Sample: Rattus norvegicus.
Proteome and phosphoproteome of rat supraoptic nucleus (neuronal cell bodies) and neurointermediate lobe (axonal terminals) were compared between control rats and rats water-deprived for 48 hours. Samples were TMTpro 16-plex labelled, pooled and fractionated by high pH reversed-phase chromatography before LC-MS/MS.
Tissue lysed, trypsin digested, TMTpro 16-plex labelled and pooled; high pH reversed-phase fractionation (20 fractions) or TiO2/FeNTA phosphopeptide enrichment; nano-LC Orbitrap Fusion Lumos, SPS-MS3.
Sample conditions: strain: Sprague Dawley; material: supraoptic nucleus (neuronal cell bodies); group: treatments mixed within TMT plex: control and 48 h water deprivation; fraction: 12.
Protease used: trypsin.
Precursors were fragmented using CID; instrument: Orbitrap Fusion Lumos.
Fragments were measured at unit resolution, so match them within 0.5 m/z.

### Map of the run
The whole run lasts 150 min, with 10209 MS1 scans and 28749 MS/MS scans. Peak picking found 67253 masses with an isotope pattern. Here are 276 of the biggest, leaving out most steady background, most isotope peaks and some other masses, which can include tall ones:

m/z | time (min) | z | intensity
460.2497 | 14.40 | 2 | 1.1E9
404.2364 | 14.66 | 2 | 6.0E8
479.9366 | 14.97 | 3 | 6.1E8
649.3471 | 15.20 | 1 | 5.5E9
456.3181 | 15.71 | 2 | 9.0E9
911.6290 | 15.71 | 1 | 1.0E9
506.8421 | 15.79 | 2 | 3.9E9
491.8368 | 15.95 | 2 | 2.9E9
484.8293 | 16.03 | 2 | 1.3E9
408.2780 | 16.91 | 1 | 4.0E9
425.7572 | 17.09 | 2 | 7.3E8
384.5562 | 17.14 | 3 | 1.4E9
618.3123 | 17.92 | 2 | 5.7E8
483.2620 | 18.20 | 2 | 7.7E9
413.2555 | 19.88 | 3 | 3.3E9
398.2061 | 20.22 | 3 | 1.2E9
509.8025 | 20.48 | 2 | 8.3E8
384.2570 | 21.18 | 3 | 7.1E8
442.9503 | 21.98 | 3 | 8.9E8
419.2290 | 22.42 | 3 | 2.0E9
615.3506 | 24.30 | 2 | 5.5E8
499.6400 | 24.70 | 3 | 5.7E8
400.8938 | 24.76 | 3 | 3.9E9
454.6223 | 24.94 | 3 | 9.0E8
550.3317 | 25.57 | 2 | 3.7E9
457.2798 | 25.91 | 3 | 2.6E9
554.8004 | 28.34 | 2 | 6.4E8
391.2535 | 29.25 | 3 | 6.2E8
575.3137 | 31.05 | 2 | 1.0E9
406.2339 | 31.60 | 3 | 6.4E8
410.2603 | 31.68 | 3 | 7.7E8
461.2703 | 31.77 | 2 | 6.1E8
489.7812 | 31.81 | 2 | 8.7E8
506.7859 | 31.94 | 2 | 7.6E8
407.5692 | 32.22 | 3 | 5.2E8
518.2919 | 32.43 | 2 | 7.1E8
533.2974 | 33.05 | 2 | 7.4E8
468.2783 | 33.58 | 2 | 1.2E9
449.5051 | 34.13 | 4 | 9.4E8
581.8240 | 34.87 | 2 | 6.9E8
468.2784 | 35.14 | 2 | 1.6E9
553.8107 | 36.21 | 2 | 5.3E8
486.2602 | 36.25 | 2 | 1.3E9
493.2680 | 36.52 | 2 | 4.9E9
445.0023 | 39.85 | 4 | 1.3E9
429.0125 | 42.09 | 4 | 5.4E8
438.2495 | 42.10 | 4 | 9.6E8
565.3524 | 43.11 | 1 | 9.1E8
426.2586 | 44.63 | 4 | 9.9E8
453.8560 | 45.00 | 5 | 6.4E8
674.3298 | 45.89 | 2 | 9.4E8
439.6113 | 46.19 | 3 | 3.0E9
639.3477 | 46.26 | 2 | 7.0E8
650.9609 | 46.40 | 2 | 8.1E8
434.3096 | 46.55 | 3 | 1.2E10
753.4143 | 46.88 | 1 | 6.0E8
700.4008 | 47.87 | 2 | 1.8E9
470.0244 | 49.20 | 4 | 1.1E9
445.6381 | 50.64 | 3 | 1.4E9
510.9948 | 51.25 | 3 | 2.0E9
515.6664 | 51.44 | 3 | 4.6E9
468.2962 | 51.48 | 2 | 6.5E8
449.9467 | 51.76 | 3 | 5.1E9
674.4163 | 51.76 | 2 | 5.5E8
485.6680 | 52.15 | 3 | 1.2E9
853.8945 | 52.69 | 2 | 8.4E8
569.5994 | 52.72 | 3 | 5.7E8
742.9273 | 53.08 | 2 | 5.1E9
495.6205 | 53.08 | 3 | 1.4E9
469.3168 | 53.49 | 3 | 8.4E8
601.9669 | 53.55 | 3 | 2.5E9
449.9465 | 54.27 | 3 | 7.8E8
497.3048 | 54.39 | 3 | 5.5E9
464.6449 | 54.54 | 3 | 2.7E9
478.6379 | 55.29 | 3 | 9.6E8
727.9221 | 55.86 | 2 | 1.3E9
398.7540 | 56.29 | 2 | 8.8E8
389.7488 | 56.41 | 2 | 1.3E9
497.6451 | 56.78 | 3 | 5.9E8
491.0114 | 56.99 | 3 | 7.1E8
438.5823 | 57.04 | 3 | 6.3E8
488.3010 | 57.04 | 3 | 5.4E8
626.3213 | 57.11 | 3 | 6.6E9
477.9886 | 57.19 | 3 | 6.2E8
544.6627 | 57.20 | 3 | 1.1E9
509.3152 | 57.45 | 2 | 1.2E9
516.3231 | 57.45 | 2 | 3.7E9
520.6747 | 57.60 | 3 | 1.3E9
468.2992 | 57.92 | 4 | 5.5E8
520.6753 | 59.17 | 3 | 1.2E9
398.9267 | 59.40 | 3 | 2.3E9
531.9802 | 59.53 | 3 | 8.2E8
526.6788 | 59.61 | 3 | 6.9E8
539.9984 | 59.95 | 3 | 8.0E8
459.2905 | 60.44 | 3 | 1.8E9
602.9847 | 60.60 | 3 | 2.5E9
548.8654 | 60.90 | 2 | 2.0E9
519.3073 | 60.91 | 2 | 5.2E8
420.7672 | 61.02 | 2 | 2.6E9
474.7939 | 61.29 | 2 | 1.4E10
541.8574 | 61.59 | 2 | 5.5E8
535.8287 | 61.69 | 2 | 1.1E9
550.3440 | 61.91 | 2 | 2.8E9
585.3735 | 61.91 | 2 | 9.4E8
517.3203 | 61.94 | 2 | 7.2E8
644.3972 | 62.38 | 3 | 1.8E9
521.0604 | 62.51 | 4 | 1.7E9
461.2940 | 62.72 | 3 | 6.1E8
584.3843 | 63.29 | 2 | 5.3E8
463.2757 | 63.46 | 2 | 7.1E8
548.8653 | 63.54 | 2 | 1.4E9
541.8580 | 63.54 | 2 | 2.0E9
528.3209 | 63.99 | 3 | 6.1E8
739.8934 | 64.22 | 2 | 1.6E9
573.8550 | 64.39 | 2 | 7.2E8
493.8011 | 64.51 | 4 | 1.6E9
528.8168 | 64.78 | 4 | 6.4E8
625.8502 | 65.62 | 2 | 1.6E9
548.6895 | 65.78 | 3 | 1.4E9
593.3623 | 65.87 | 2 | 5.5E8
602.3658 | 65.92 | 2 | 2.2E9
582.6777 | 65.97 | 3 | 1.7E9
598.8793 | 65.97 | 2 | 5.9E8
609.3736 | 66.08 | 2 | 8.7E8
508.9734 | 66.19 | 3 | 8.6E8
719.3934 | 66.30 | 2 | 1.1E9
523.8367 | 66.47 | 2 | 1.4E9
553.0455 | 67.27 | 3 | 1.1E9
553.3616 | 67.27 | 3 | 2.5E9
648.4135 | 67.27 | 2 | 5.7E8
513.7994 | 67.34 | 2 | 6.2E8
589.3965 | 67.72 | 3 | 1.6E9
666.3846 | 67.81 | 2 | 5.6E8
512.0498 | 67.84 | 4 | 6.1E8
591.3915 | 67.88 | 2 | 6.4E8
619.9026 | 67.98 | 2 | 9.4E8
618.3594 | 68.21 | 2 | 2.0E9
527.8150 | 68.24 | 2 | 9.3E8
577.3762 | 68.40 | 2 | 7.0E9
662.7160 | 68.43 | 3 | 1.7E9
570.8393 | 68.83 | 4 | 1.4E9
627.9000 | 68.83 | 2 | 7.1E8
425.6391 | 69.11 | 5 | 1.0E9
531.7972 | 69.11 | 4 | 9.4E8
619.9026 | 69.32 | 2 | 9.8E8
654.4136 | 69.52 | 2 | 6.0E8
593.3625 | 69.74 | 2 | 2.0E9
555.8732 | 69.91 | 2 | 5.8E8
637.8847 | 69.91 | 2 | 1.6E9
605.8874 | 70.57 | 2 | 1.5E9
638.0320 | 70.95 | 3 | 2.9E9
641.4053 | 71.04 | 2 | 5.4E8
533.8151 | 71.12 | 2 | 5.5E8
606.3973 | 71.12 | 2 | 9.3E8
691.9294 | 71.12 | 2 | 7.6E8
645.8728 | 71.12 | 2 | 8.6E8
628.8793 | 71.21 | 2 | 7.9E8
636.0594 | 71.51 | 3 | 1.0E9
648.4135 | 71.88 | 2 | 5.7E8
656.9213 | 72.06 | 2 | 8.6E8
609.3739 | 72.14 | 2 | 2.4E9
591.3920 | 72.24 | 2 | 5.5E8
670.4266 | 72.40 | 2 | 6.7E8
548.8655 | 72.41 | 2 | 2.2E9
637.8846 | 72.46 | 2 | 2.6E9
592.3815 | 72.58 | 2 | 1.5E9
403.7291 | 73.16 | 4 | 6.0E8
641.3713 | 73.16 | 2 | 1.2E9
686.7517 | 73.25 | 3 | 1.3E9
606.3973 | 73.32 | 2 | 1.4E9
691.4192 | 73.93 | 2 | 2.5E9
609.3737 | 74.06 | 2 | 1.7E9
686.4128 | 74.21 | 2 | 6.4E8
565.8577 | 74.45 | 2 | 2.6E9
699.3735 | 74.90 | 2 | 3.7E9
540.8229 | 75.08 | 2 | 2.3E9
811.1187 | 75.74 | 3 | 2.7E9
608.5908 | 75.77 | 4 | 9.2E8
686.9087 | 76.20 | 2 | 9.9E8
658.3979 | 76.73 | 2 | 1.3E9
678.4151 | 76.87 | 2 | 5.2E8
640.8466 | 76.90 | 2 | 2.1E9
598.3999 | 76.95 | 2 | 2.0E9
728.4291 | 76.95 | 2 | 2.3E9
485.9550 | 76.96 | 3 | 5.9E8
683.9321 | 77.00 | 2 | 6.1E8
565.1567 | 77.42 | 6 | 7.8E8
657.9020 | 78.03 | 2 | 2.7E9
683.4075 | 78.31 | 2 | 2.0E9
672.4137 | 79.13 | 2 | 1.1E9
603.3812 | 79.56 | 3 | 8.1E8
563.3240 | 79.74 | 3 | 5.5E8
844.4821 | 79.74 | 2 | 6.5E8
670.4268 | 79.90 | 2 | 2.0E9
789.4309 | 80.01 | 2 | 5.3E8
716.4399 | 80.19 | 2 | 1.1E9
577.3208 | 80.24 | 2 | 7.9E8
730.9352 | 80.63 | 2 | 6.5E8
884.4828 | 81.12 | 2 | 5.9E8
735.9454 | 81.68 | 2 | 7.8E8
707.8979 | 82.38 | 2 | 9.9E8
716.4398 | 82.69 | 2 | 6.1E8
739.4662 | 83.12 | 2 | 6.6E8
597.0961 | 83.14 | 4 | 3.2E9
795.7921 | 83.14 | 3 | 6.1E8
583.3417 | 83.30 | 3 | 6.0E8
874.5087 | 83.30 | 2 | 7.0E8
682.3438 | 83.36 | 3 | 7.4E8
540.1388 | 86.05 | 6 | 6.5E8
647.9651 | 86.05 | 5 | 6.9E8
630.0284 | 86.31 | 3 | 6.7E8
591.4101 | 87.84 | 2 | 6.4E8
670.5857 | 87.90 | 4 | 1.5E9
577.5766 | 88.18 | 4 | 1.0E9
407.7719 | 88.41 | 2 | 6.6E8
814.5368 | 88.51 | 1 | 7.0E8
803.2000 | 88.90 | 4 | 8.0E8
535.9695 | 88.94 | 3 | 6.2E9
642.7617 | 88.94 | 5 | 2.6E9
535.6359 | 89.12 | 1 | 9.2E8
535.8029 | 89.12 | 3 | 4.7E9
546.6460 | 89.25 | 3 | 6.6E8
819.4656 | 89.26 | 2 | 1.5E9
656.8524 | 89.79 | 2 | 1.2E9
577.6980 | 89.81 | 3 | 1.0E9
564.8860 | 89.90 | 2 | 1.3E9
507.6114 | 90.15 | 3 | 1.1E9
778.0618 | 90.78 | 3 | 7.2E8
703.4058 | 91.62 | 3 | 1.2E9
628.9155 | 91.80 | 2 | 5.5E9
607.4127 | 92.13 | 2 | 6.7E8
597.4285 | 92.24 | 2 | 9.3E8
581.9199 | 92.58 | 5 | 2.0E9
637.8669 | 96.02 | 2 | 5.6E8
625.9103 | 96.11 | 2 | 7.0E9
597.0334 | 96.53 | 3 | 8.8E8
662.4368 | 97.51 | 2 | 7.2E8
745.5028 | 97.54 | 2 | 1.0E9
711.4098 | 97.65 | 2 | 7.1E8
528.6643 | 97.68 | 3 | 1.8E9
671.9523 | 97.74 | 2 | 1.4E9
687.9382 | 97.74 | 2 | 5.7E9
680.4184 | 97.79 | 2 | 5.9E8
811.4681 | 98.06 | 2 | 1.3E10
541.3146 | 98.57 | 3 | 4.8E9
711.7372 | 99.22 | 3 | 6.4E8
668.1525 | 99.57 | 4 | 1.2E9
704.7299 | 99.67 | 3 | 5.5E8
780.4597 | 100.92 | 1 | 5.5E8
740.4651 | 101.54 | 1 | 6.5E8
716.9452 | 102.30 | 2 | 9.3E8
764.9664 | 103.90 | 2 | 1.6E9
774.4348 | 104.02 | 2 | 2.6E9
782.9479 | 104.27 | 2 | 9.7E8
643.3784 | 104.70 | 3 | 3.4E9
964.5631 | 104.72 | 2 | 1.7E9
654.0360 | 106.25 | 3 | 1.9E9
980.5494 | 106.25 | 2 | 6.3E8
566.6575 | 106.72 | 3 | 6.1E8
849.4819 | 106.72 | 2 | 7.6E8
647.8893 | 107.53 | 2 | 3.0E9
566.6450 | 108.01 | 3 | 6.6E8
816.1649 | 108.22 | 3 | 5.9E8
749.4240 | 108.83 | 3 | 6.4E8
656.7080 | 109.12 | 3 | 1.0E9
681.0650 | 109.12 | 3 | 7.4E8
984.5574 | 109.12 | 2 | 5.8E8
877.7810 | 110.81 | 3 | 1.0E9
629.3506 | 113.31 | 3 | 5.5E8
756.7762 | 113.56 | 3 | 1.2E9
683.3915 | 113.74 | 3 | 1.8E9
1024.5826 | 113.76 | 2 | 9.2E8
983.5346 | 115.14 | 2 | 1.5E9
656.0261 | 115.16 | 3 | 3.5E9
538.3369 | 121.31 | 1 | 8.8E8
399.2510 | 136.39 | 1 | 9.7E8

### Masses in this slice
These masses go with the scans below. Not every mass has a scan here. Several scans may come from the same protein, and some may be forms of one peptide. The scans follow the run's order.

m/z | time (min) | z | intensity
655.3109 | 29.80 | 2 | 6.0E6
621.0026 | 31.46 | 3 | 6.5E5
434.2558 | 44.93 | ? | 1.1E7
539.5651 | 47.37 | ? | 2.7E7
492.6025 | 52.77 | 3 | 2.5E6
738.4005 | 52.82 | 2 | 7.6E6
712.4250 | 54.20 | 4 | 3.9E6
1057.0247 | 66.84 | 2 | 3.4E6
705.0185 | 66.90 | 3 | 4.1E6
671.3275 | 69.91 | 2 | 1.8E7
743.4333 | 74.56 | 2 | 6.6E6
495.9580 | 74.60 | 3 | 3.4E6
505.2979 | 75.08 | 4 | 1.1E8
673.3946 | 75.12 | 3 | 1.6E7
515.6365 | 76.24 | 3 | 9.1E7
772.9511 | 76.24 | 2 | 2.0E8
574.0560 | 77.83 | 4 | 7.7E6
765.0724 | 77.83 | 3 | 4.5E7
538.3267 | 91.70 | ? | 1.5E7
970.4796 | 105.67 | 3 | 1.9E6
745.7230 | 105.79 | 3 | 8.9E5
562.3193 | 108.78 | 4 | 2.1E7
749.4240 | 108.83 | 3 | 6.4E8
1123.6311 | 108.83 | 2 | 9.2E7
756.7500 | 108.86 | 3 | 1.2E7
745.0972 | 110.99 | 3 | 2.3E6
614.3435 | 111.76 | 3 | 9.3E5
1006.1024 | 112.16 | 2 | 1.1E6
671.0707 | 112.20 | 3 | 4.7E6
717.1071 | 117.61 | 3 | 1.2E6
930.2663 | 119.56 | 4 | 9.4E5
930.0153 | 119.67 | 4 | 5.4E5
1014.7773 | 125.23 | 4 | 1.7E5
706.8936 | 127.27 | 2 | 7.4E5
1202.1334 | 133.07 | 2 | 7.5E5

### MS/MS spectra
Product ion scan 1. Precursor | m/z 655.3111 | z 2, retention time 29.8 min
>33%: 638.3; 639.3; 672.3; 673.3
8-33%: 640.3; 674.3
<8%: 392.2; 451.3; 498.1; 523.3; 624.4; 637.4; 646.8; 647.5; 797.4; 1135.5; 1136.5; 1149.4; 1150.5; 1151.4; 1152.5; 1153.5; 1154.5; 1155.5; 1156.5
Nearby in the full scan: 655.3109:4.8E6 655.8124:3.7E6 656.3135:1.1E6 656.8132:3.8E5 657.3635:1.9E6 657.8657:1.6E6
Peptide: [TMTpro]-SMDPGGGNDR (likely, 65%); else none of these (long shot, 35%)
Ion assignments:
- 672.3: y7
- 392.2: b1 +[TMTpro]-S
- 523.3: b2 +M
- 638.3: b3 +D
- 1135.5: b9

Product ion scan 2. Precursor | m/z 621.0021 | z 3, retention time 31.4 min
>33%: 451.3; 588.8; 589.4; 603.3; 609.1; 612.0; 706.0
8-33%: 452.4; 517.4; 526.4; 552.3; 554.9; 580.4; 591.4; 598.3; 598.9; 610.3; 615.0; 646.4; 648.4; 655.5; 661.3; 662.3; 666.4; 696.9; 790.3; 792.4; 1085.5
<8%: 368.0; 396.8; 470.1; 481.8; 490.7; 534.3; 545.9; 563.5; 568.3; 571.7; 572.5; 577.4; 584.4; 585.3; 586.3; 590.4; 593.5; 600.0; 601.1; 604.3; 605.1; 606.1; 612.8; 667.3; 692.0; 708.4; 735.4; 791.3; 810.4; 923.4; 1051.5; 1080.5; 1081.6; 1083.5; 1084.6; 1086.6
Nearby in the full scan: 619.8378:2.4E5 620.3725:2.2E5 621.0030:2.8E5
Peptide: [TMTpro]-SAASSGGTGAGSGGTK[TMTpro] (near certain, 99%)
Ion assignments:
- 451.3: y1 +K[TMTpro]
- 552.3: y2 +T
- 609.1: y3 +G
- 666.4: y4 +G
- 810.4: y6 +GS
- 577.4: y11 2+
- 708.4: b5
- 923.4: b8 +GGT
- 1051.5: b10 +GA
- 526.4: b10 2+
- 554.9: b11 2+ +G
- 598.3: b12 2+ +S
- 706.0: b15 2+ +GGT
- 591.4: y3-H2O
- 648.4: y4-H2O
- 792.4: y6-H2O
- 612.0: y12-H2O 2+
- 603.3: b4-H2O
- 517.4: b10-H2O 2+
- 589.4: b12-H2O 2+
- 646.4: b14-H2O 2+
- 696.9: b15-H2O 2+
- 655.5: b14 2+ or y13-H2O 2+
- 615.0: precursor-H2O 3+
- 452.4: y1 isotope
- 604.3: b4-H2O isotope
- 610.3: y3 isotope
- 667.3: y4 isotope

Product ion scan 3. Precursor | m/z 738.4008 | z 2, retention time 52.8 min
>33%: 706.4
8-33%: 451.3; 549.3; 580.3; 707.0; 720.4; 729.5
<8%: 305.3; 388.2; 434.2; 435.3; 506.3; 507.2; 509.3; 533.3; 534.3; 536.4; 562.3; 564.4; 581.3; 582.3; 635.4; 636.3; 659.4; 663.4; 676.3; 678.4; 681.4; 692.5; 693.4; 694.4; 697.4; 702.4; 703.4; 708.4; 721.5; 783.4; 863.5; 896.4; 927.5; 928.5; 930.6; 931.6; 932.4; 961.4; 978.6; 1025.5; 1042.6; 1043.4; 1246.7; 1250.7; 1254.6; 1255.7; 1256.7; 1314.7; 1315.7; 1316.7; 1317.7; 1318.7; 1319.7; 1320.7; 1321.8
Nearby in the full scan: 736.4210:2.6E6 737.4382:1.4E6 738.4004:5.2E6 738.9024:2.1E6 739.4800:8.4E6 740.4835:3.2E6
Peptide: [TMTpro]-EDSM[Oxidation]IEK[TMTpro] (near certain, 99%)
Ion assignments:
- 451.3: y1 +K[TMTpro]
- 580.3: y2 +E
- 693.4: y3 +I
- 927.5: y5 +SM[Oxidation]
- 1042.6: y6 +D
- 549.3: b2 +[TMTpro]-ED
- 729.5: precursor-H2O 2+
- 581.3: y2 isotope
- 694.4: y3 isotope
- 928.5: y5 isotope

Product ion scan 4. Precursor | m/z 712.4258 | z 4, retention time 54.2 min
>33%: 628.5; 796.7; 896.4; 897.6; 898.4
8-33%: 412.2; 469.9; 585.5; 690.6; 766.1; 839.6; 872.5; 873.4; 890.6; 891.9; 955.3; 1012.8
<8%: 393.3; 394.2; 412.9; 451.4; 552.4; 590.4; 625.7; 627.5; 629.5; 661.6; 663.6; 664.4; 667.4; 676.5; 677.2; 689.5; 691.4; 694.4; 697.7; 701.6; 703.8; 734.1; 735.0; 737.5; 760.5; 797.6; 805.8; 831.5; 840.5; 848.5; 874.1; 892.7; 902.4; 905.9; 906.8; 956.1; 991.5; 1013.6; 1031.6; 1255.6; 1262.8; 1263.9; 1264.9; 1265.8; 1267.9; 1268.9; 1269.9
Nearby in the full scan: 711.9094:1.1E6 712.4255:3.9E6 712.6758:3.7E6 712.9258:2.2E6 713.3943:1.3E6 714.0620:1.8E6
Peptide: [TMTpro]-K[TMTpro]K[TMTpro]PLPDTSEDRDTK[TMTpro] (near certain, 99%)
Ion assignments:
- 451.4: y1 +K[TMTpro]
- 552.4: y2 +T
- 667.4: y3 +D
- 412.2: y4 2+ +R
- 469.9: y5 2+ +D
- 1255.6: y8 +TSE
- 628.5: y8 2+
- 839.6: y12 2+
- 737.5: b1 +[TMTpro]-K[TMTpro]
- 585.5: b2 2+ +K[TMTpro]
- 690.6: b4 2+ +PL
- 796.7: b6 2+ +PD
- 890.6: b8 2+ +TS
- 955.3: b9 2+ +E
- 1012.8: b10 2+ +D
- 766.1: b12 3+ +RD

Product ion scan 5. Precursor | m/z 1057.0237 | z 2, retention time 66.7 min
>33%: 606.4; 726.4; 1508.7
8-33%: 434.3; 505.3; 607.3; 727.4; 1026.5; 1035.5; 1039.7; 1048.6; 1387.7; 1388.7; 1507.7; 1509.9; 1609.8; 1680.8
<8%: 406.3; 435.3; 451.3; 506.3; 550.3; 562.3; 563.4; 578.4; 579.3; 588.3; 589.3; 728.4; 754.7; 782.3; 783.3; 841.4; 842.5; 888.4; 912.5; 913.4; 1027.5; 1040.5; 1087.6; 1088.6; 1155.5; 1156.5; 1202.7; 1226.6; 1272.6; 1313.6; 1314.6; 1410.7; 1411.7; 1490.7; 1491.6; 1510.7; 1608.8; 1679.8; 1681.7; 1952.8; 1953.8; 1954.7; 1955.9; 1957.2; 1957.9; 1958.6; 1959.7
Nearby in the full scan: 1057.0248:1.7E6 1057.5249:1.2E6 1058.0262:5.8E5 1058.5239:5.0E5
Peptide: [TMTpro]-EATPPSAENAN[Deamidated]SSTLYR (near certain, 99%)
Ion assignments:
- 451.3: y3 +LYR
- 726.4: y6 +SST
- 841.4: y7 +N[Deamidated]
- 912.5: y8 +A
- 1026.5: y9 +N
- 1155.5: y10 +E
- 1226.6: y11 +A
- 1313.6: y12 +S
- 1410.7: y13 +P
- 1507.7: y14 +P
- 1608.8: y15 +T
- 1679.8: y16 +A
- 434.3: b1 +[TMTpro]-E
- 505.3: b2 +A
- 606.4: b3 +T
- 1087.6: b8
- 1272.6: b10 +NA
- 1387.7: b11 +N[Deamidated]
- 1490.7: y14-NH3
- 588.3: b3-H2O
- 406.3: a1
- 435.3: b1 isotope
- 506.3: b2 isotope
- 607.3: b3 isotope
- 1027.5: y9 isotope
- 1491.6: y14-NH3 isotope

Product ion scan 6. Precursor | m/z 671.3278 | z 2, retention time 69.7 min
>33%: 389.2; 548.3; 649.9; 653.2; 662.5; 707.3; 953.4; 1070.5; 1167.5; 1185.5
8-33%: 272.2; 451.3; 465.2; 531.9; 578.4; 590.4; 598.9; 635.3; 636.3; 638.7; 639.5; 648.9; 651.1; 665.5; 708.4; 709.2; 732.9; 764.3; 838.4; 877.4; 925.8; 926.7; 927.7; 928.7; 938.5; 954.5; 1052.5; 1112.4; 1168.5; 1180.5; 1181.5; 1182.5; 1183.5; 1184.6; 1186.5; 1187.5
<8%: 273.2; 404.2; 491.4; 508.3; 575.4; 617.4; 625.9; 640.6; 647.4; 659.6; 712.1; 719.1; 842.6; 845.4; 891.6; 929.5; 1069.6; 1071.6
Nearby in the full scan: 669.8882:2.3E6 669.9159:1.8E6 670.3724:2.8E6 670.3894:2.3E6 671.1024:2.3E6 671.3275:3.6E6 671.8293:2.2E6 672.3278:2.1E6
Peptide: [TMTpro]-C[Carbamidomethyl]LEMDVDR (near certain, 99%)
Ion assignments:
- 389.2: y3 +VDR
- 635.3: y5 +MD
- 764.3: y6 +E
- 877.4: y7 +L
- 465.2: b1 +[TMTpro]-C[Carbamidomethyl]
- 578.4: b2 +L
- 707.3: b3 +E
- 838.4: b4 +M
- 953.4: b5 +D
- 1052.5: b6 +V
- 1167.5: b7 +D
- 272.2: y2-H2O
- 617.4: y5-H2O
- 662.5: precursor-H2O 2+
- 636.3: y5 isotope
- 954.5: b5 isotope
- 1168.5: b7 isotope

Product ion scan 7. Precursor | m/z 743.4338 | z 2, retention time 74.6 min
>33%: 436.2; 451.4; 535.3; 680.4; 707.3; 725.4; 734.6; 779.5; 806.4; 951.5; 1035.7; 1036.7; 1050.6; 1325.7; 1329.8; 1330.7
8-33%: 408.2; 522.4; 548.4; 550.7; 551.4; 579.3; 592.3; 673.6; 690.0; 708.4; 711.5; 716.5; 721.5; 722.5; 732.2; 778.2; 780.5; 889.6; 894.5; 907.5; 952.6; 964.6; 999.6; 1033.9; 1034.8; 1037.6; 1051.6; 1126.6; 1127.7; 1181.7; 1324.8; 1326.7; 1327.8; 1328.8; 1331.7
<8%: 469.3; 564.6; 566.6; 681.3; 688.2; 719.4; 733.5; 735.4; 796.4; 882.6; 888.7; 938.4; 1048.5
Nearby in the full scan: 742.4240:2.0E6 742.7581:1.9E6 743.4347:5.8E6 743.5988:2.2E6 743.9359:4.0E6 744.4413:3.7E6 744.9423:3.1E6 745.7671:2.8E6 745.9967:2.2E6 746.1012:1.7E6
Peptide: [TMTpro]-MVGDVTGAK[TMTpro] (near certain, 99%)
Ion assignments:
- 451.4: y1 +K[TMTpro]
- 522.4: y2 +A
- 579.3: y3 +G
- 680.4: y4 +T
- 779.5: y5 +V
- 894.5: y6 +D
- 951.5: y7 +G
- 1050.6: y8 +V
- 436.2: b1 +[TMTpro]-M
- 535.3: b2 +V
- 592.3: b3 +G
- 707.3: b4 +D
- 806.4: b5 +V
- 907.5: b6 +T
- 964.6: b7 +G
- 408.2: a1
- 734.6: precursor-H2O 2+
- 681.3: y4 isotope
- 708.4: b4 isotope
- 780.5: y5 isotope
- 952.6: y7 isotope
- 1051.6: y8 isotope

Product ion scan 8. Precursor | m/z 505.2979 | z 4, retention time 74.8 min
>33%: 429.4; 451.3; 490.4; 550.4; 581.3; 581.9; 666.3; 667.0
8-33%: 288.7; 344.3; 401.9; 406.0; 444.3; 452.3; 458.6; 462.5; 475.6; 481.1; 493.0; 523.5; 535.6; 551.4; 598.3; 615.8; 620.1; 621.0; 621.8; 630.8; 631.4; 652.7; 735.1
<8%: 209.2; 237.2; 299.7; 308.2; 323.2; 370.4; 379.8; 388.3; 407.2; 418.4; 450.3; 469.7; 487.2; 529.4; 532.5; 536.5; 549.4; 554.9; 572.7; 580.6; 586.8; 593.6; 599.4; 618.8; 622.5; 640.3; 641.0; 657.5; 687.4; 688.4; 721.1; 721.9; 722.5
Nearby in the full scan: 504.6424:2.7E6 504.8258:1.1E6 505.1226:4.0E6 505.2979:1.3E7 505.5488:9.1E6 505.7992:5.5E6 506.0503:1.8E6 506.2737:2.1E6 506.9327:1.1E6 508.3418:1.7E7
Peptide: [TMTpro]-RDYPLPDVAHVK[TMTpro] (near certain, 99%)
Ion assignments:
- 451.3: y1 +K[TMTpro]
- 550.4: y2 +V
- 687.4: y3 +H
- 344.3: y3 2+
- 429.4: y5 2+ +VA
- 535.6: y7 2+ +PD
- 288.7: b2 2+ +[TMTpro]-RD
- 581.3: b7 2+
- 630.8: b8 2+ +V
- 666.3: b9 2+ +A
- 735.1: b10 2+ +H
- 490.4: b10 3+
- 452.3: y1 isotope
- 551.4: y2 isotope
- 688.4: y3 isotope

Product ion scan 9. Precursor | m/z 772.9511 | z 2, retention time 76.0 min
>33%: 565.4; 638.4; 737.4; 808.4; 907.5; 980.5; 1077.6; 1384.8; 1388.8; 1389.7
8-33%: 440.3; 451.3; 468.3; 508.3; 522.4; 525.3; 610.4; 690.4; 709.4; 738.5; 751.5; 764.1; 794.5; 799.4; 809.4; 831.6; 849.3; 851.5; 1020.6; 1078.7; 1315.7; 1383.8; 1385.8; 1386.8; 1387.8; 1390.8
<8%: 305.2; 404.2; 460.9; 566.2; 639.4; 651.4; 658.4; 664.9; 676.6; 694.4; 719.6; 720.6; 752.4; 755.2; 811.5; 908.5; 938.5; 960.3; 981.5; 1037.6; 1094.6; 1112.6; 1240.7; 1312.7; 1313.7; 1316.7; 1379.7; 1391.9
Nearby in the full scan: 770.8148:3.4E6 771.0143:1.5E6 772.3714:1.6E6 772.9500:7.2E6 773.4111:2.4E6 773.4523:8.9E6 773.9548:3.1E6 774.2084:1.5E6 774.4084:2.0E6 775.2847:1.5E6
Peptide: [TMTpro]-YGLVGGEGGK[TMTpro] (near certain, 99%)
Ion assignments:
- 451.3: y1 +K[TMTpro]
- 508.3: y2 +G
- 565.4: y3 +G
- 694.4: y4 +E
- 751.5: y5 +G
- 808.4: y6 +G
- 907.5: y7 +V
- 1020.6: y8 +L
- 1077.6: y9 +G
- 468.3: b1 +[TMTpro]-Y
- 525.3: b2 +G
- 638.4: b3 +L
- 737.4: b4 +V
- 794.5: b5 +G
- 851.5: b6 +G
- 980.5: b7 +E
- 1037.6: b8 +G
- 1094.6: b9 +G
- 719.6: b4-H2O
- 440.3: a1
- 610.4: a3
- 709.4: a4
- 764.1: precursor-H2O 2+
- 566.2: y3 isotope
- 639.4: b3 isotope
- 720.6: b4-H2O isotope
- 738.5: b4 isotope
- 752.4: y5 isotope
- 809.4: y6 isotope
- 908.5: y7 isotope
- 981.5: b7 isotope
- 1078.7: y9 isotope

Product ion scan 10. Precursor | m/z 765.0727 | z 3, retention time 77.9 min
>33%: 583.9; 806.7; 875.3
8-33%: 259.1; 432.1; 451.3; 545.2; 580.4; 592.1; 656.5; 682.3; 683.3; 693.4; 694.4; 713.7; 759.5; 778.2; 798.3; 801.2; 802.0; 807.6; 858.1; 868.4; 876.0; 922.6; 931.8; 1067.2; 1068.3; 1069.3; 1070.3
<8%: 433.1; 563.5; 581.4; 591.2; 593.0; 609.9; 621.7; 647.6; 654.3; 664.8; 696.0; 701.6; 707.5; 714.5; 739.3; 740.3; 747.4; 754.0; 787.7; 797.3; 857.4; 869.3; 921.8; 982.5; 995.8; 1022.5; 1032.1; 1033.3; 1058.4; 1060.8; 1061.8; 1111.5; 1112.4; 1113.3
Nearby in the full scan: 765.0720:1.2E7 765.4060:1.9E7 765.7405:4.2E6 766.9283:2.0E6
Peptide: [Acetyl]-MEELHGENEGK[TMTpro]LEK[TMTpro] (near certain, 99%)
Ion assignments:
- 451.3: y1 +K[TMTpro]
- 580.4: y2 +E
- 693.4: y3 +L
- 592.1: y5 2+ +GK[TMTpro]
- 656.5: y6 2+ +E
- 713.7: y7 2+ +N
- 778.2: y8 2+ +E
- 806.7: y9 2+ +G
- 875.3: y10 2+ +H
- 583.9: y10 3+
- 931.8: y11 2+ +L
- 432.1: b3 +[Acetyl]-MEE
- 545.2: b4 +L
- 682.3: b5 +H
- 739.3: b6 +G
- 868.4: b7 +E
- 982.5: b8 +N
- 1111.5: b9 +E
- 801.2: b11 2+ +GK[TMTpro]
- 857.4: b12 2+ +L
- 654.3: a5
- 433.1: b3 isotope
- 581.4: y2 isotope
- 683.3: b5 isotope
- 694.4: y3 isotope
- 740.3: b6 isotope
- 869.3: b7 isotope
- 1112.4: b9 isotope

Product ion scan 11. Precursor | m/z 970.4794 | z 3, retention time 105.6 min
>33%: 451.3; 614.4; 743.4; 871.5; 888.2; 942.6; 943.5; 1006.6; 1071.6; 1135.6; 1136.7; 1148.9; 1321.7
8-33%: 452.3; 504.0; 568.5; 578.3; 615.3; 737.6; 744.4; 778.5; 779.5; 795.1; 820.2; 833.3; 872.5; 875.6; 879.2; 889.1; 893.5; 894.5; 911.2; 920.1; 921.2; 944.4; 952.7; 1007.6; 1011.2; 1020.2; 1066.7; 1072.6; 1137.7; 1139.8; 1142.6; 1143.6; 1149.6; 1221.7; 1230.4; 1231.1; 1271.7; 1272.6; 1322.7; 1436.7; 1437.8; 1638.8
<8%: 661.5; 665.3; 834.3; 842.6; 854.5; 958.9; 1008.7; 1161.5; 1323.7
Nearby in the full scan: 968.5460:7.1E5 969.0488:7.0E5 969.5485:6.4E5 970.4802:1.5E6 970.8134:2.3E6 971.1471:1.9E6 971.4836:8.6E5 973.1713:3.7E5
Peptide: [TMTpro]-TATSLDLEWDN[Deamidated]SEAEAQEYK[TMTpro] (very likely, 90%)
Ion assignments:
- 451.3: y1 +K[TMTpro]
- 614.4: y2 +Y
- 743.4: y3 +E
- 871.5: y4 +Q
- 942.6: y5 +A
- 1071.6: y6 +E
- 1142.6: y7 +A
- 1271.7: y8 +E
- 737.6: y10 2+ +N[Deamidated]S
- 795.1: y11 2+ +D
- 888.2: y12 2+ +W
- 952.7: y13 2+ +E
- 1066.7: y15 2+ +DL
- 578.3: b3 +[TMTpro]-TAT
- 665.3: b4 +S
- 778.5: b5 +L
- 893.5: b6 +D
- 1006.6: b7 +L
- 504.0: b7 2+
- 1135.6: b8 +E
- 568.5: b8 2+
- 1321.7: b9 +W
- 661.5: b9 2+
- 1436.7: b10 +D
- 1638.8: b12 +N[Deamidated]S
- 820.2: b12 2+
- 920.1: b14 2+ +EA
- 1020.2: b16 2+ +EA
- 1148.9: b18 2+ +QE
- 1230.4: b19 2+ +Y
- 854.5: y4-NH3
- 875.6: b13-H2O 2+
- 911.2: b14-H2O 2+
- 1011.2: b16-H2O 2+
- 452.3: y1 isotope
- 615.3: y2 isotope
- 744.4: y3 isotope
- 779.5: b5 isotope
- 872.5: y4 isotope
- 894.5: b6 isotope
- 943.5: y5 isotope
- 1007.6: b7 isotope
- 1072.6: y6 isotope
- 1136.7: b8 isotope
- 1143.6: y7 isotope
- 1272.6: y8 isotope
- 1322.7: b9 isotope
- 1437.8: b10 isotope

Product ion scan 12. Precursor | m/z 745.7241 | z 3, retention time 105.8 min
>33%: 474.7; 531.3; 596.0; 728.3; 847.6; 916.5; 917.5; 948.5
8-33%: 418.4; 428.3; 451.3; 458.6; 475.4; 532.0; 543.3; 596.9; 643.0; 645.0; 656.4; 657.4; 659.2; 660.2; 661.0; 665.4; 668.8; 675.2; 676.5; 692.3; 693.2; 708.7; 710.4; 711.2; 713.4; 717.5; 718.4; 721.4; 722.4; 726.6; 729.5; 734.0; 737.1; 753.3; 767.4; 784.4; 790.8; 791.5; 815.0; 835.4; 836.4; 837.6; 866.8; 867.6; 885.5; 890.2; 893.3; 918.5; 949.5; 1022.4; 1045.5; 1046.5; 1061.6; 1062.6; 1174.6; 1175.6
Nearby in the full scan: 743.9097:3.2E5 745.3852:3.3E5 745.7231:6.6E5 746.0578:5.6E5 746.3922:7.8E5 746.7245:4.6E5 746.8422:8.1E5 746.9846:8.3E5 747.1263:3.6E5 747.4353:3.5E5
Peptide: [TMTpro]-QC[Carbamidomethyl]ELLLEEPDLDSTIR (very likely, 90%)
Ion assignments:
- 916.5: y8
- 1045.5: y9 +E
- 1174.6: y10 +E
- 722.4: b3 +[TMTpro]-QC[Carbamidomethyl]E
- 835.4: b4 +L
- 948.5: b5 +L
- 1061.6: b6 +L
- 531.3: b6 2+
- 596.0: b7 2+ +E
- 917.5: y8 isotope
- 949.5: b5 isotope
- 1046.5: y9 isotope
- 1062.6: b6 isotope

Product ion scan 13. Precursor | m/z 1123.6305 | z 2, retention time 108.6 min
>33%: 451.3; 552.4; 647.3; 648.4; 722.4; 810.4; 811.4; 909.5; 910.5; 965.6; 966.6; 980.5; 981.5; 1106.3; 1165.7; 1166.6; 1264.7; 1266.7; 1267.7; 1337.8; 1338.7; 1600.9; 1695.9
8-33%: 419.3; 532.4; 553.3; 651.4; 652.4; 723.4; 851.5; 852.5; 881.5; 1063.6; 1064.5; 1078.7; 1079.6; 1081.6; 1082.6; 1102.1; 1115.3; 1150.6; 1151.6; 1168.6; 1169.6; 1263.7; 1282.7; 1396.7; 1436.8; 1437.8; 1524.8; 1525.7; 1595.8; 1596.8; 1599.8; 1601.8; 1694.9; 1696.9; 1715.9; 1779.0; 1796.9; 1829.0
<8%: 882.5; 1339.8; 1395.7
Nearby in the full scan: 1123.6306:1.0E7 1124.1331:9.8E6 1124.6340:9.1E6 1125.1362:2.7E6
Peptide: [TMTpro]-NLDYVATSINEAVTK[TMTpro] (near certain, 99%)
Ion assignments:
- 451.3: y1 +K[TMTpro]
- 552.4: y2 +T
- 651.4: y3 +V
- 722.4: y4 +A
- 851.5: y5 +E
- 965.6: y6 +N
- 1078.7: y7 +I
- 1165.7: y8 +S
- 1266.7: y9 +T
- 1337.8: y10 +A
- 1436.8: y11 +V
- 1599.8: y12 +Y
- 419.3: b1 +[TMTpro]-N
- 532.4: b2 +L
- 647.3: b3 +D
- 810.4: b4 +Y
- 909.5: b5 +V
- 980.5: b6 +A
- 1081.6: b7 +T
- 1168.6: b8 +S
- 1395.7: b10 +IN
- 1524.8: b11 +E
- 1595.8: b12 +A
- 1694.9: b13 +V
- 1063.6: b7-H2O
- 1064.5: b7-NH3
- 1150.6: b8-H2O
- 1151.6: b8-NH3
- 1263.7: b9-H2O
- 1264.7: b9-NH3
- 1779.0: b14-NH3
- 881.5: a5
- 553.3: y2 isotope
- 648.4: b3 isotope
- 652.4: y3 isotope
- 723.4: y4 isotope
- 811.4: b4 isotope

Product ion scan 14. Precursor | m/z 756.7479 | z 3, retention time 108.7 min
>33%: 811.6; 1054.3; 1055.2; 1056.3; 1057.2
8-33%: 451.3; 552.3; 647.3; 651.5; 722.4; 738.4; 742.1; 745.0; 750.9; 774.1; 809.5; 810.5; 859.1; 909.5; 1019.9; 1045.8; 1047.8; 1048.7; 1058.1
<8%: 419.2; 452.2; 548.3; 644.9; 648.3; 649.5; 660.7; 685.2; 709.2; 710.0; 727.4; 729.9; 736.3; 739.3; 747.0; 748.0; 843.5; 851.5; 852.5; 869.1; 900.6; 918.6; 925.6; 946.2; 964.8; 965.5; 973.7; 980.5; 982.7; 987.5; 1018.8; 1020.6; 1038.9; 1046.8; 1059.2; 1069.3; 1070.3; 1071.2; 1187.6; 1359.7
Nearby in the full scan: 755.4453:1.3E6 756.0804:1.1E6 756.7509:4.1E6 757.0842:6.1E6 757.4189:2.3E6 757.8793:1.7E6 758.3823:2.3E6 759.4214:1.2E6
Relative to scan 13, the neutral mass is about 21.98 Da heavier. The peaks in common include that scan's b1, b3, b5, b6, y1, y2, y3 and y4. Moved by the same mass: that scan's y6 to 987.5, y8 to 1187.6, y10 to 1359.7.
Peptide: [TMTpro]-NLDYVATSINEAVTK[TMTpro] + a sodium ion in place of a proton (+21.982 Da) (site open) (very likely, 90%)
Ion assignments:
- 451.3: y1 +K[TMTpro]
- 552.3: y2 +T
- 651.5: y3 +V
- 722.4: y4 +A
- 987.5: y6 +NE[Cation:Na]
- 1187.6: y8 +SI
- 644.9: y9 2+ +T
- 1359.7: y10 +A
- 729.9: y11 2+ +V
- 811.6: y12 2+ +Y
- 869.1: y13 2+ +D
- 925.6: y14 2+ +L
- 419.2: b1 +[TMTpro]-N
- 647.3: b3 +LD
- 909.5: b5 +YV
- 980.5: b6 +A
- 774.1: b11 2+
- 809.5: b12 2+ +A
- 859.1: b13 2+ +V
- 750.9: precursor-H2O 3+
- 452.2: y1 isotope
- 648.3: b3 isotope

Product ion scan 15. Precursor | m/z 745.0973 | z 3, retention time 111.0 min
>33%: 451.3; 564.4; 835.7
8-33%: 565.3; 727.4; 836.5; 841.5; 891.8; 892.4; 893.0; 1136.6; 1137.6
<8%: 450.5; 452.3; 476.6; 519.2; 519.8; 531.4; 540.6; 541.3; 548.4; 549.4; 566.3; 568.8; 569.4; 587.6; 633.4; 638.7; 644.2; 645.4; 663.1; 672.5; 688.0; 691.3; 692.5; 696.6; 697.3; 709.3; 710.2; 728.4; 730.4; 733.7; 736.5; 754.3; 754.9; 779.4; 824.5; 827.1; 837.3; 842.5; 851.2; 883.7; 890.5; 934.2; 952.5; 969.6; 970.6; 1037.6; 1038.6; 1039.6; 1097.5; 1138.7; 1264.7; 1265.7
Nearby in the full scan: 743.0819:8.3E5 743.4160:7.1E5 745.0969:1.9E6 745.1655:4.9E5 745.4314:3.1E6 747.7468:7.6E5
Peptide: [TMTpro]-IITEEFVQQNYLK[TMTpro] (near certain, 99%)
Ion assignments:
- 451.3: y1 +K[TMTpro]
- 564.4: y2 +L
- 727.4: y3 +Y
- 841.5: y4 +N
- 969.6: y5 +Q
- 1097.5: y6 +Q
- 549.4: y6 2+
- 531.4: b2 +[TMTpro]-II
- 890.5: b5 +TEE
- 1037.6: b6 +F
- 1136.6: b7 +V
- 568.8: b7 2+
- 1264.7: b8 +Q
- 835.7: b11 2+ +QNY
- 892.4: b12 2+ +L
- 952.5: y5-NH3
- 452.3: y1 isotope
- 565.3: y2 isotope
- 728.4: y3 isotope
- 842.5: y4 isotope
- 970.6: y5 isotope
- 1137.6: b7 isotope

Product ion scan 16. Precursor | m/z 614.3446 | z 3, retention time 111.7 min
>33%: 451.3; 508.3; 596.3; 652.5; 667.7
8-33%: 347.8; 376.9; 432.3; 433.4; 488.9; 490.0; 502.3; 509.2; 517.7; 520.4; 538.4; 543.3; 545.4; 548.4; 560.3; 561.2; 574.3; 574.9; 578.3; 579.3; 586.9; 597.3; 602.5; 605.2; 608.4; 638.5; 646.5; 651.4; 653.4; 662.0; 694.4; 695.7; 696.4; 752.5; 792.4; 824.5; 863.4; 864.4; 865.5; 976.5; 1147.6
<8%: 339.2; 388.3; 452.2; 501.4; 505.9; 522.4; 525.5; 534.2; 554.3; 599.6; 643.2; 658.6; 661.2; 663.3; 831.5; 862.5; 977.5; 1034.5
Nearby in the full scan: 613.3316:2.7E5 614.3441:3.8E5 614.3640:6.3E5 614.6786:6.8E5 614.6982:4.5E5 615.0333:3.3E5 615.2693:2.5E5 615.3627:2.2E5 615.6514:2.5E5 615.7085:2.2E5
Peptide: [TMTpro]-DEAGSVLLEDGK[TMTpro] (near certain, 99%)
Ion assignments:
- 451.3: y1 +K[TMTpro]
- 508.3: y2 +G
- 752.5: y4 +ED
- 376.9: y4 2+
- 865.5: y5 +L
- 490.0: y6 2+ +L
- 863.4: b6
- 432.3: b6 2+
- 976.5: b7 +L
- 488.9: b7 2+
- 545.4: b8 2+ +L
- 667.7: b10 2+ +ED
- 1147.6: y8-NH3
- 658.6: b10-H2O 2+
- 433.4: y5 2+ or y1-H2O
- 574.3: y8-H2O 2+ or y8-NH3 2+
- 608.4: precursor-H2O 3+
- 452.2: y1 isotope
- 509.2: y2 isotope
- 864.4: b6 isotope
- 977.5: b7 isotope

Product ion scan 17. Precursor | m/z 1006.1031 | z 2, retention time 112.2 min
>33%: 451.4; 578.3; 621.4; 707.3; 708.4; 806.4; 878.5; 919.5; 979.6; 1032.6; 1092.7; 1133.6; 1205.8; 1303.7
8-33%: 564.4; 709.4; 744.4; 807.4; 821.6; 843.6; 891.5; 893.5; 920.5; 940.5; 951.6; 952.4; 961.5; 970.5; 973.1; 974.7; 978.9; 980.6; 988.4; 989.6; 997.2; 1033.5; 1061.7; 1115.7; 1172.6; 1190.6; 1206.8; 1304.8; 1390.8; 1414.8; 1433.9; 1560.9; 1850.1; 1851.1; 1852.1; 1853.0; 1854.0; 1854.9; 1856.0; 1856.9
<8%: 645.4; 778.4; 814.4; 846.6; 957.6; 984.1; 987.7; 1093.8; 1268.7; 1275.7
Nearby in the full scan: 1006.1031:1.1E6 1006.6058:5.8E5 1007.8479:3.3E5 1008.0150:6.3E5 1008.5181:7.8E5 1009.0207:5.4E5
Peptide: [TMTpro]-SADEVLITGISGLK[TMTpro] (near certain, 99%)
Ion assignments:
- 451.4: y1 +K[TMTpro]
- 564.4: y2 +L
- 621.4: y3 +G
- 708.4: y4 +S
- 821.6: y5 +I
- 878.5: y6 +G
- 979.6: y7 +T
- 1092.7: y8 +I
- 1205.8: y9 +L
- 1433.9: y11 +EV
- 578.3: b3 +[TMTpro]-SAD
- 707.3: b4 +E
- 806.4: b5 +V
- 919.5: b6 +L
- 1032.6: b7 +I
- 1133.6: b8 +T
- 1190.6: b9 +G
- 1303.7: b10 +I
- 1390.8: b11 +S
- 1560.9: b13 +GL
- 961.5: y7-H2O
- 1115.7: b8-H2O
- 1172.6: b9-H2O
- 778.4: a5
- 891.5: a6
- 1275.7: a10
- 997.2: precursor-H2O 2+
- 709.4: y4 isotope
- 807.4: b5 isotope
- 920.5: b6 isotope
- 980.6: y7 isotope
- 1033.5: b7 isotope
- 1093.8: y8 isotope
- 1206.8: y9 isotope

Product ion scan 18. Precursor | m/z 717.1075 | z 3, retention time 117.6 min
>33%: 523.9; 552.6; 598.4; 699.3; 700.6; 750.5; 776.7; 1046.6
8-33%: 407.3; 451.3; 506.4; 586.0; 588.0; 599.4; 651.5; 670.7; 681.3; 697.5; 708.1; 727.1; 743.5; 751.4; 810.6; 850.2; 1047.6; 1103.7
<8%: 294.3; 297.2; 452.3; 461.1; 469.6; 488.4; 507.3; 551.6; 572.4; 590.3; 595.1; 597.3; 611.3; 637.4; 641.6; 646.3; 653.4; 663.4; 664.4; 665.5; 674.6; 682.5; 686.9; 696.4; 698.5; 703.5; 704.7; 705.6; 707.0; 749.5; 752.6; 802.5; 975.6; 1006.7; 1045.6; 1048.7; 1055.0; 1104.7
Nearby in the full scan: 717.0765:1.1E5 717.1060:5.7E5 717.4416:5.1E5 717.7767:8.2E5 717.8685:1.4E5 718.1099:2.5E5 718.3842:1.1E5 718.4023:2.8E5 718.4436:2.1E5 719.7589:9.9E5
Peptide: [TMTpro]-FAQVPQAPPVLVFK[TMTpro] (near certain, 99%)
Ion assignments:
- 451.3: y1 +K[TMTpro]
- 598.4: y2 +F
- 697.5: y3 +V
- 810.6: y4 +L
- 1006.7: y6 +PV
- 1103.7: y7 +P
- 552.6: y7 2+
- 588.0: y8 2+ +A
- 700.6: y10 2+ +PQ
- 651.5: b3 +[TMTpro]-FAQ
- 750.5: b4 +V
- 975.6: b6 +PQ
- 1046.6: b7 +A
- 523.9: b7 2+
- 572.4: b8 2+ +P
- 670.7: b10 2+ +PV
- 727.1: b11 2+ +L
- 776.7: b12 2+ +V
- 850.2: b13 2+ +F
- 599.4: y2 isotope
- 698.5: y3 isotope
- 751.4: b4 isotope
- 1047.6: b7 isotope
- 1104.7: y7 isotope

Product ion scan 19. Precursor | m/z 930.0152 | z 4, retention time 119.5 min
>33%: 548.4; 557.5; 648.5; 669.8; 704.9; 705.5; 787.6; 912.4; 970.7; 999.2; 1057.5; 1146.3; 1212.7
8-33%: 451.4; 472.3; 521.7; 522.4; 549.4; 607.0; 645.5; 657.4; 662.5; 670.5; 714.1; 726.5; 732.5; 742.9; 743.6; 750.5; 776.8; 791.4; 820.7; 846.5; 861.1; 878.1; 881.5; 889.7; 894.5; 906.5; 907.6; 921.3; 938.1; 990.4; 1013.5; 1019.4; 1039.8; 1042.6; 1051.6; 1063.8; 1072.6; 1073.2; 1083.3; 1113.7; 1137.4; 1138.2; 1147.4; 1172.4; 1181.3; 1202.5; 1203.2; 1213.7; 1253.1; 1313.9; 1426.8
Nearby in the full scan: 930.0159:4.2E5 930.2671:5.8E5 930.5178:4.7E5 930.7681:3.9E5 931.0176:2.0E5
Peptide: [TMTpro]-GAGLENPVAVTIFFGANDSTLK[TMTpro]DENPK[TMTpro] (near certain, 99%)
Ion assignments:
- 451.4: y1 +K[TMTpro]
- 548.4: y2 +P
- 662.5: y3 +N
- 791.4: y4 +E
- 906.5: y5 +D
- 669.8: y6 2+ +K[TMTpro]
- 726.5: y7 2+ +L
- 820.7: y9 2+ +ST
- 878.1: y10 2+ +D
- 970.7: y12 2+ +AN
- 999.2: y13 2+ +G
- 1072.6: y14 2+ +F
- 1146.3: y15 2+ +F
- 1253.1: y17 2+ +TI
- 732.5: b5
- 846.5: b6 +N
- 1042.6: b8 +PV
- 1113.7: b9 +A
- 557.5: b9 2+
- 1212.7: b10 +V
- 1313.9: b11 +T
- 1426.8: b12 +I
- 787.6: b13 2+ +F
- 861.1: b14 2+ +F
- 889.7: b15 2+ +G
- 1039.8: b18 2+ +AND
- 1083.3: b19 2+ +S
- 645.5: y3-NH3
- 1181.3: b21-H2O 2+
- 472.3: b3-H2O or b7 2+
- 549.4: y2 isotope
- 907.6: y5 isotope
- 1213.7: b10 isotope

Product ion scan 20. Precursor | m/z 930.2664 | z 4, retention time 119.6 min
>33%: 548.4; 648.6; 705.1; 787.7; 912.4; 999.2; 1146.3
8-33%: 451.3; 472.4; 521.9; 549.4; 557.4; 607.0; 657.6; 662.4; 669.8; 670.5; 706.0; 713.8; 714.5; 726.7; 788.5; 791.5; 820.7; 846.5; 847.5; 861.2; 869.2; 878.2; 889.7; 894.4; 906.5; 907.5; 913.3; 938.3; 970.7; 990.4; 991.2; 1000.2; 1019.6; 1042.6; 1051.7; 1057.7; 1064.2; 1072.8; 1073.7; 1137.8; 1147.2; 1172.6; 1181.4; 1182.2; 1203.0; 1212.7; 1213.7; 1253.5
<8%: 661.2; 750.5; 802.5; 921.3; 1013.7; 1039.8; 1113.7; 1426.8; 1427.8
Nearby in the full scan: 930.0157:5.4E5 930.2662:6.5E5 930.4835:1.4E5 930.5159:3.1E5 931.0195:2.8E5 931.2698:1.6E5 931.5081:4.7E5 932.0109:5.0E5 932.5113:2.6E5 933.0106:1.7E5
Peptide: [TMTpro]-GAGLENPVAVTIFFGANDSTLK[TMTpro]DENPK[TMTpro] selected as M+1 (near certain, 99%)
Ion assignments:
- 451.3: y1 +K[TMTpro]
- 548.4: y2 +P
- 662.4: y3 +N
- 791.5: y4 +E
- 906.5: y5 +D
- 726.7: y7 2+ +LK[TMTpro]
- 820.7: y9 2+ +ST
- 878.2: y10 2+ +D
- 970.7: y12 2+ +AN
- 999.2: y13 2+ +G
- 1072.8: y14 2+ +F
- 1146.3: y15 2+ +F
- 1203.0: y16 2+ +I
- 802.5: y16 3+
- 1253.5: y17 2+ +T
- 846.5: b6
- 1042.6: b8 +PV
- 1113.7: b9 +A
- 557.4: b9 2+
- 1212.7: b10 +V
- 1426.8: b12 +TI
- 787.7: b13 2+ +F
- 861.2: b14 2+ +F
- 889.7: b15 2+ +G
- 1039.8: b18 2+ +AND
- 549.4: y2 isotope
- 847.5: b6 isotope
- 907.5: y5 isotope
- 1213.7: b10 isotope
- 1427.8: b12 isotope

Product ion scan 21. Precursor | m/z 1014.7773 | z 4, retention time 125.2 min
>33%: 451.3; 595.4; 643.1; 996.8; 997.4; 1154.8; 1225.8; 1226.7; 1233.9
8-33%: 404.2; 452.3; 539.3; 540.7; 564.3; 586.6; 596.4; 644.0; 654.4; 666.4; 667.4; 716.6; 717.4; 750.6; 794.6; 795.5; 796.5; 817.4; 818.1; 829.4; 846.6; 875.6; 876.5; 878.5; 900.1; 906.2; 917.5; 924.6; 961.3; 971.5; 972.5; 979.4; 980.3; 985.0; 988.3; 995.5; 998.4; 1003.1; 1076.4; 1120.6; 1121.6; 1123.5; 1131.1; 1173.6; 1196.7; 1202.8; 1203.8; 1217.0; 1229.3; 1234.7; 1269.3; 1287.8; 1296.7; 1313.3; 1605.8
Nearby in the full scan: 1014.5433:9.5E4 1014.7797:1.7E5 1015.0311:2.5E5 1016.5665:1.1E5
Peptide: [TMTpro]-VSYPLC[Carbamidomethyl]FIFSSPLGC[Carbamidomethyl]K[TMTpro]PEQQMM[Oxidation]YAGSK[TMTpro] selected as M+2 (toss-up, 40%); else [TMTpro]-VSYPLC[Carbamidomethyl]FIFSSPLGC[Carbamidomethyl]K[TMTpro]PEQQM[Oxidation]MYAGSK[TMTpro] selected as M+2 (toss-up, 40%); else none of these (long shot, 20%)
Too few site-determining ions to place the modification firmly.
Ion assignments (best match):
- 451.3: y1 +K[TMTpro]
- 595.4: y3 +GS
- 666.4: y4 +A
- 829.4: y5 +Y
- 795.5: y11 2+
- 817.4: y16 3+
- 404.2: b1 +[TMTpro]-V
- 654.4: b3 +SY
- 643.1: b8 2+
- 1605.8: b11 +FSS
- 846.6: b5-H2O or y17 3+
- 452.3: y1 isotope
- 596.4: y3 isotope

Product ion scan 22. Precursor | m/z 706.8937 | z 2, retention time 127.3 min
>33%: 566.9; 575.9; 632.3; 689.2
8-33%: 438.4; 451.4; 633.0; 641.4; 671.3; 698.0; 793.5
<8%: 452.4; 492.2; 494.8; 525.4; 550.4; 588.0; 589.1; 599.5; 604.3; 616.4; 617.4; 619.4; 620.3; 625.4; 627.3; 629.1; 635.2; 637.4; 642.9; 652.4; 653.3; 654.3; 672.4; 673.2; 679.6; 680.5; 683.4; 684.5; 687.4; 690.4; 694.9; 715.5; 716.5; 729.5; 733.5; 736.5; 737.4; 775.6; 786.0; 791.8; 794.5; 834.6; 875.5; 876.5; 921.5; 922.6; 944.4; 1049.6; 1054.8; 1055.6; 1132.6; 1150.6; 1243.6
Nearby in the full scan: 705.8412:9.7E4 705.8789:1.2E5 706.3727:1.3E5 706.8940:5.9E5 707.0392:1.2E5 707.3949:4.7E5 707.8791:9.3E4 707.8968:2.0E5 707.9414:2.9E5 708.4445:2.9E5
Peptide: [TMTpro]-DFLLQQTML (near certain, 98%)
Ion assignments:
- 492.2: y4
- 620.3: y5 +Q
- 733.5: y6 +L
- 680.5: b3 +[TMTpro]-DFL
- 793.5: b4 +L
- 921.5: b5 +Q
- 1049.6: b6 +Q
- 1150.6: b7 +T
- 775.6: b4-H2O
- 652.4: a3
- 698.0: precursor-H2O 2+
- 794.5: b4 isotope
- 922.6: b5 isotope

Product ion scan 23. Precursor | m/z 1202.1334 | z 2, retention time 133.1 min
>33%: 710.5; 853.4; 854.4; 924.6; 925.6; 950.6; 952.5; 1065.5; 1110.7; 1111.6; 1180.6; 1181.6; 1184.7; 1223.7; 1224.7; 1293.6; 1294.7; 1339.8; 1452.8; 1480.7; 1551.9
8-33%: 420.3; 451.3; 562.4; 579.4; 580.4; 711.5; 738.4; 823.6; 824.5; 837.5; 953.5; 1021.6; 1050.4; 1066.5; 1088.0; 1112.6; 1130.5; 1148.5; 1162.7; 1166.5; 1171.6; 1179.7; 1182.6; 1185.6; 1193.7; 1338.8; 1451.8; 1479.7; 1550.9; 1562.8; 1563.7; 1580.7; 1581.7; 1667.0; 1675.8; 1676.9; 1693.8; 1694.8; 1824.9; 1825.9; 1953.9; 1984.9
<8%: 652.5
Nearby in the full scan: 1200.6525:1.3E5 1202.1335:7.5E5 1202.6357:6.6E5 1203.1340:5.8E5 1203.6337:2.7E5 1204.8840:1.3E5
Peptide: [TMTpro]-DC[Carbamidomethyl]GTDVLDLWTLMQK[TMTpro] (near certain, 99%)
Ion assignments:
- 451.3: y1 +K[TMTpro]
- 579.4: y2 +Q
- 710.5: y3 +M
- 823.6: y4 +L
- 924.6: y5 +T
- 1110.7: y6 +W
- 1223.7: y7 +L
- 1338.8: y8 +D
- 1451.8: y9 +L
- 1550.9: y10 +V
- 420.3: b1 +[TMTpro]-D
- 738.4: b4 +C[Carbamidomethyl]GT
- 853.4: b5 +D
- 952.5: b6 +V
- 1065.5: b7 +L
- 1180.6: b8 +D
- 1293.6: b9 +L
- 1479.7: b10 +W
- 1580.7: b11 +T
- 1693.8: b12 +L
- 1824.9: b13 +M
- 1562.8: b11-H2O
- 1675.8: b12-H2O
- 562.4: y2-NH3 or b2-H2O
- 711.5: y3 isotope
- 824.5: y4 isotope
- 854.4: b5 isotope
- 925.6: y5 isotope
- 953.5: b6 isotope
- 1066.5: b7 isotope
- 1181.6: b8 isotope

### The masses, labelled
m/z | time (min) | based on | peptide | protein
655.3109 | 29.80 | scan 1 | [TMTpro]-SMDPGGGNDR (uncertain) | P33monox, if the peptide is right
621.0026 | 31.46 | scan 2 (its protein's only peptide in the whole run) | [TMTpro]-SAASSGGTGAGSGGTK[TMTpro] | Foxf2 (rests on one peptide)
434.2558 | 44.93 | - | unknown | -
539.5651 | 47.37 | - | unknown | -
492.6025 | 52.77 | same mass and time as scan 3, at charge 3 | [TMTpro]-EDSM[Oxidation]IEK[TMTpro] | Letm1
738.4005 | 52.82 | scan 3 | [TMTpro]-EDSM[Oxidation]IEK[TMTpro] | Letm1
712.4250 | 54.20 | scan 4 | [TMTpro]-K[TMTpro]K[TMTpro]PLPDTSEDRDTK[TMTpro] | Strn
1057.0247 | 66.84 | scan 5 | [TMTpro]-EATPPSAENAN[Deamidated]SSTLYR | Pak3
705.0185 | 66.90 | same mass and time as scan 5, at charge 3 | [TMTpro]-EATPPSAENAN[Deamidated]SSTLYR | Pak3
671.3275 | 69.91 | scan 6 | [TMTpro]-C[Carbamidomethyl]LEMDVDR | Pak3
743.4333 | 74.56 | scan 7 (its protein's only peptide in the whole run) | [TMTpro]-MVGDVTGAK[TMTpro] | Ifitm1 (rests on one peptide)
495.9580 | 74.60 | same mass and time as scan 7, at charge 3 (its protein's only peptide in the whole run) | [TMTpro]-MVGDVTGAK[TMTpro] | Ifitm1 (rests on one peptide)
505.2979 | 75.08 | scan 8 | [TMTpro]-RDYPLPDVAHVK[TMTpro] | Cox4i1
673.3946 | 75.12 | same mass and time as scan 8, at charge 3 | [TMTpro]-RDYPLPDVAHVK[TMTpro] | Cox4i1
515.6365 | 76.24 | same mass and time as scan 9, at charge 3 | [TMTpro]-YGLVGGEGGK[TMTpro] | Tnr
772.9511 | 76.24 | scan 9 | [TMTpro]-YGLVGGEGGK[TMTpro] | Tnr
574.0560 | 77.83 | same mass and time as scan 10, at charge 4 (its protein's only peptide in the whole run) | [Acetyl]-MEELHGENEGK[TMTpro]LEK[TMTpro] | Tceal6 (rests on one peptide)
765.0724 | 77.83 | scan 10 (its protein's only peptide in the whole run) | [Acetyl]-MEELHGENEGK[TMTpro]LEK[TMTpro] | Tceal6 (rests on one peptide)
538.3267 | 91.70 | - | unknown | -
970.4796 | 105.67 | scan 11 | [TMTpro]-TATSLDLEWDN[Deamidated]SEAEAQEYK[TMTpro] | Tnr
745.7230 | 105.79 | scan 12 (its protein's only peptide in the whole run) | [TMTpro]-QC[Carbamidomethyl]ELLLEEPDLDSTIR | Ift140 (rests on one peptide)
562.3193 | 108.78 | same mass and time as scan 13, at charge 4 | [TMTpro]-NLDYVATSINEAVTK[TMTpro] | Got1
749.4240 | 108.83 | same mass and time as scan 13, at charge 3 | [TMTpro]-NLDYVATSINEAVTK[TMTpro] | Got1
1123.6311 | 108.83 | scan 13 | [TMTpro]-NLDYVATSINEAVTK[TMTpro] | Got1
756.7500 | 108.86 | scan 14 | [TMTpro]-NLDYVATSINEAVTK[TMTpro] with a sodium ion in place of a proton (+21.982 Da); the site is not settled | Got1
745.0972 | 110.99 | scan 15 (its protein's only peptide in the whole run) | [TMTpro]-IITEEFVQQNYLK[TMTpro] | Ndn (rests on one peptide)
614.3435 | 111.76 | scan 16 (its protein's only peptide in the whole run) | [TMTpro]-DEAGSVLLEDGK[TMTpro] | Sema4b (rests on one peptide)
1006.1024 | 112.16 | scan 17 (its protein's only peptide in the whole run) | [TMTpro]-SADEVLITGISGLK[TMTpro] | Snx32 (rests on one peptide)
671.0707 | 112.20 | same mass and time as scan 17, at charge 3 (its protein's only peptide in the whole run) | [TMTpro]-SADEVLITGISGLK[TMTpro] | Snx32 (rests on one peptide)
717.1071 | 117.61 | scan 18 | [TMTpro]-FAQVPQAPPVLVFK[TMTpro] | Got1
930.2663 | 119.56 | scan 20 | [TMTpro]-GAGLENPVAVTIFFGANDSTLK[TMTpro]DENPK[TMTpro] selected as M+1 | Iah1
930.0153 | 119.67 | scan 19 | [TMTpro]-GAGLENPVAVTIFFGANDSTLK[TMTpro]DENPK[TMTpro] | Iah1
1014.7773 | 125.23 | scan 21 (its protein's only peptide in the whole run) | [TMTpro]-VSYPLC[Carbamidomethyl]FIFSSPLGC[Carbamidomethyl]K[TMTpro]PEQQMM[Oxidation]YAGSK[TMTpro] selected as M+2 (only a guess) | Gmfb, if the peptide is right (rests on one peptide)
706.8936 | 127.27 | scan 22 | [TMTpro]-DFLLQQTML | Glo1
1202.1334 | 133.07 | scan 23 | [TMTpro]-DC[Carbamidomethyl]GTDVLDLWTLMQK[TMTpro] | Iah1

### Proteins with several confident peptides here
- Scans 5 and 6: 2 peptides of Serine/threonine-protein kinase PAK 3 (Pak3, Q62829). These scans cover residues 219-235 and 499-506 of its 544 residues.
- Scans 9 and 11: 2 peptides of Tenascin-R (Tnr, Q05546). These scans cover residues 537-546 and 605-624 of its 1356 residues.
- Scans 13, 14 and 18: 2 peptides of Aspartate aminotransferase, cytoplasmic (Got1, P13221). These scans cover residues 7-20 and 397-411 of its 413 residues.
- Scans 19, 20 and 23: 2 peptides of Isoamyl acetate-hydrolyzing esterase 1 homolog (Iah1, Q711G3). These scans cover residues 73-99 and 172-186 of its 249 residues.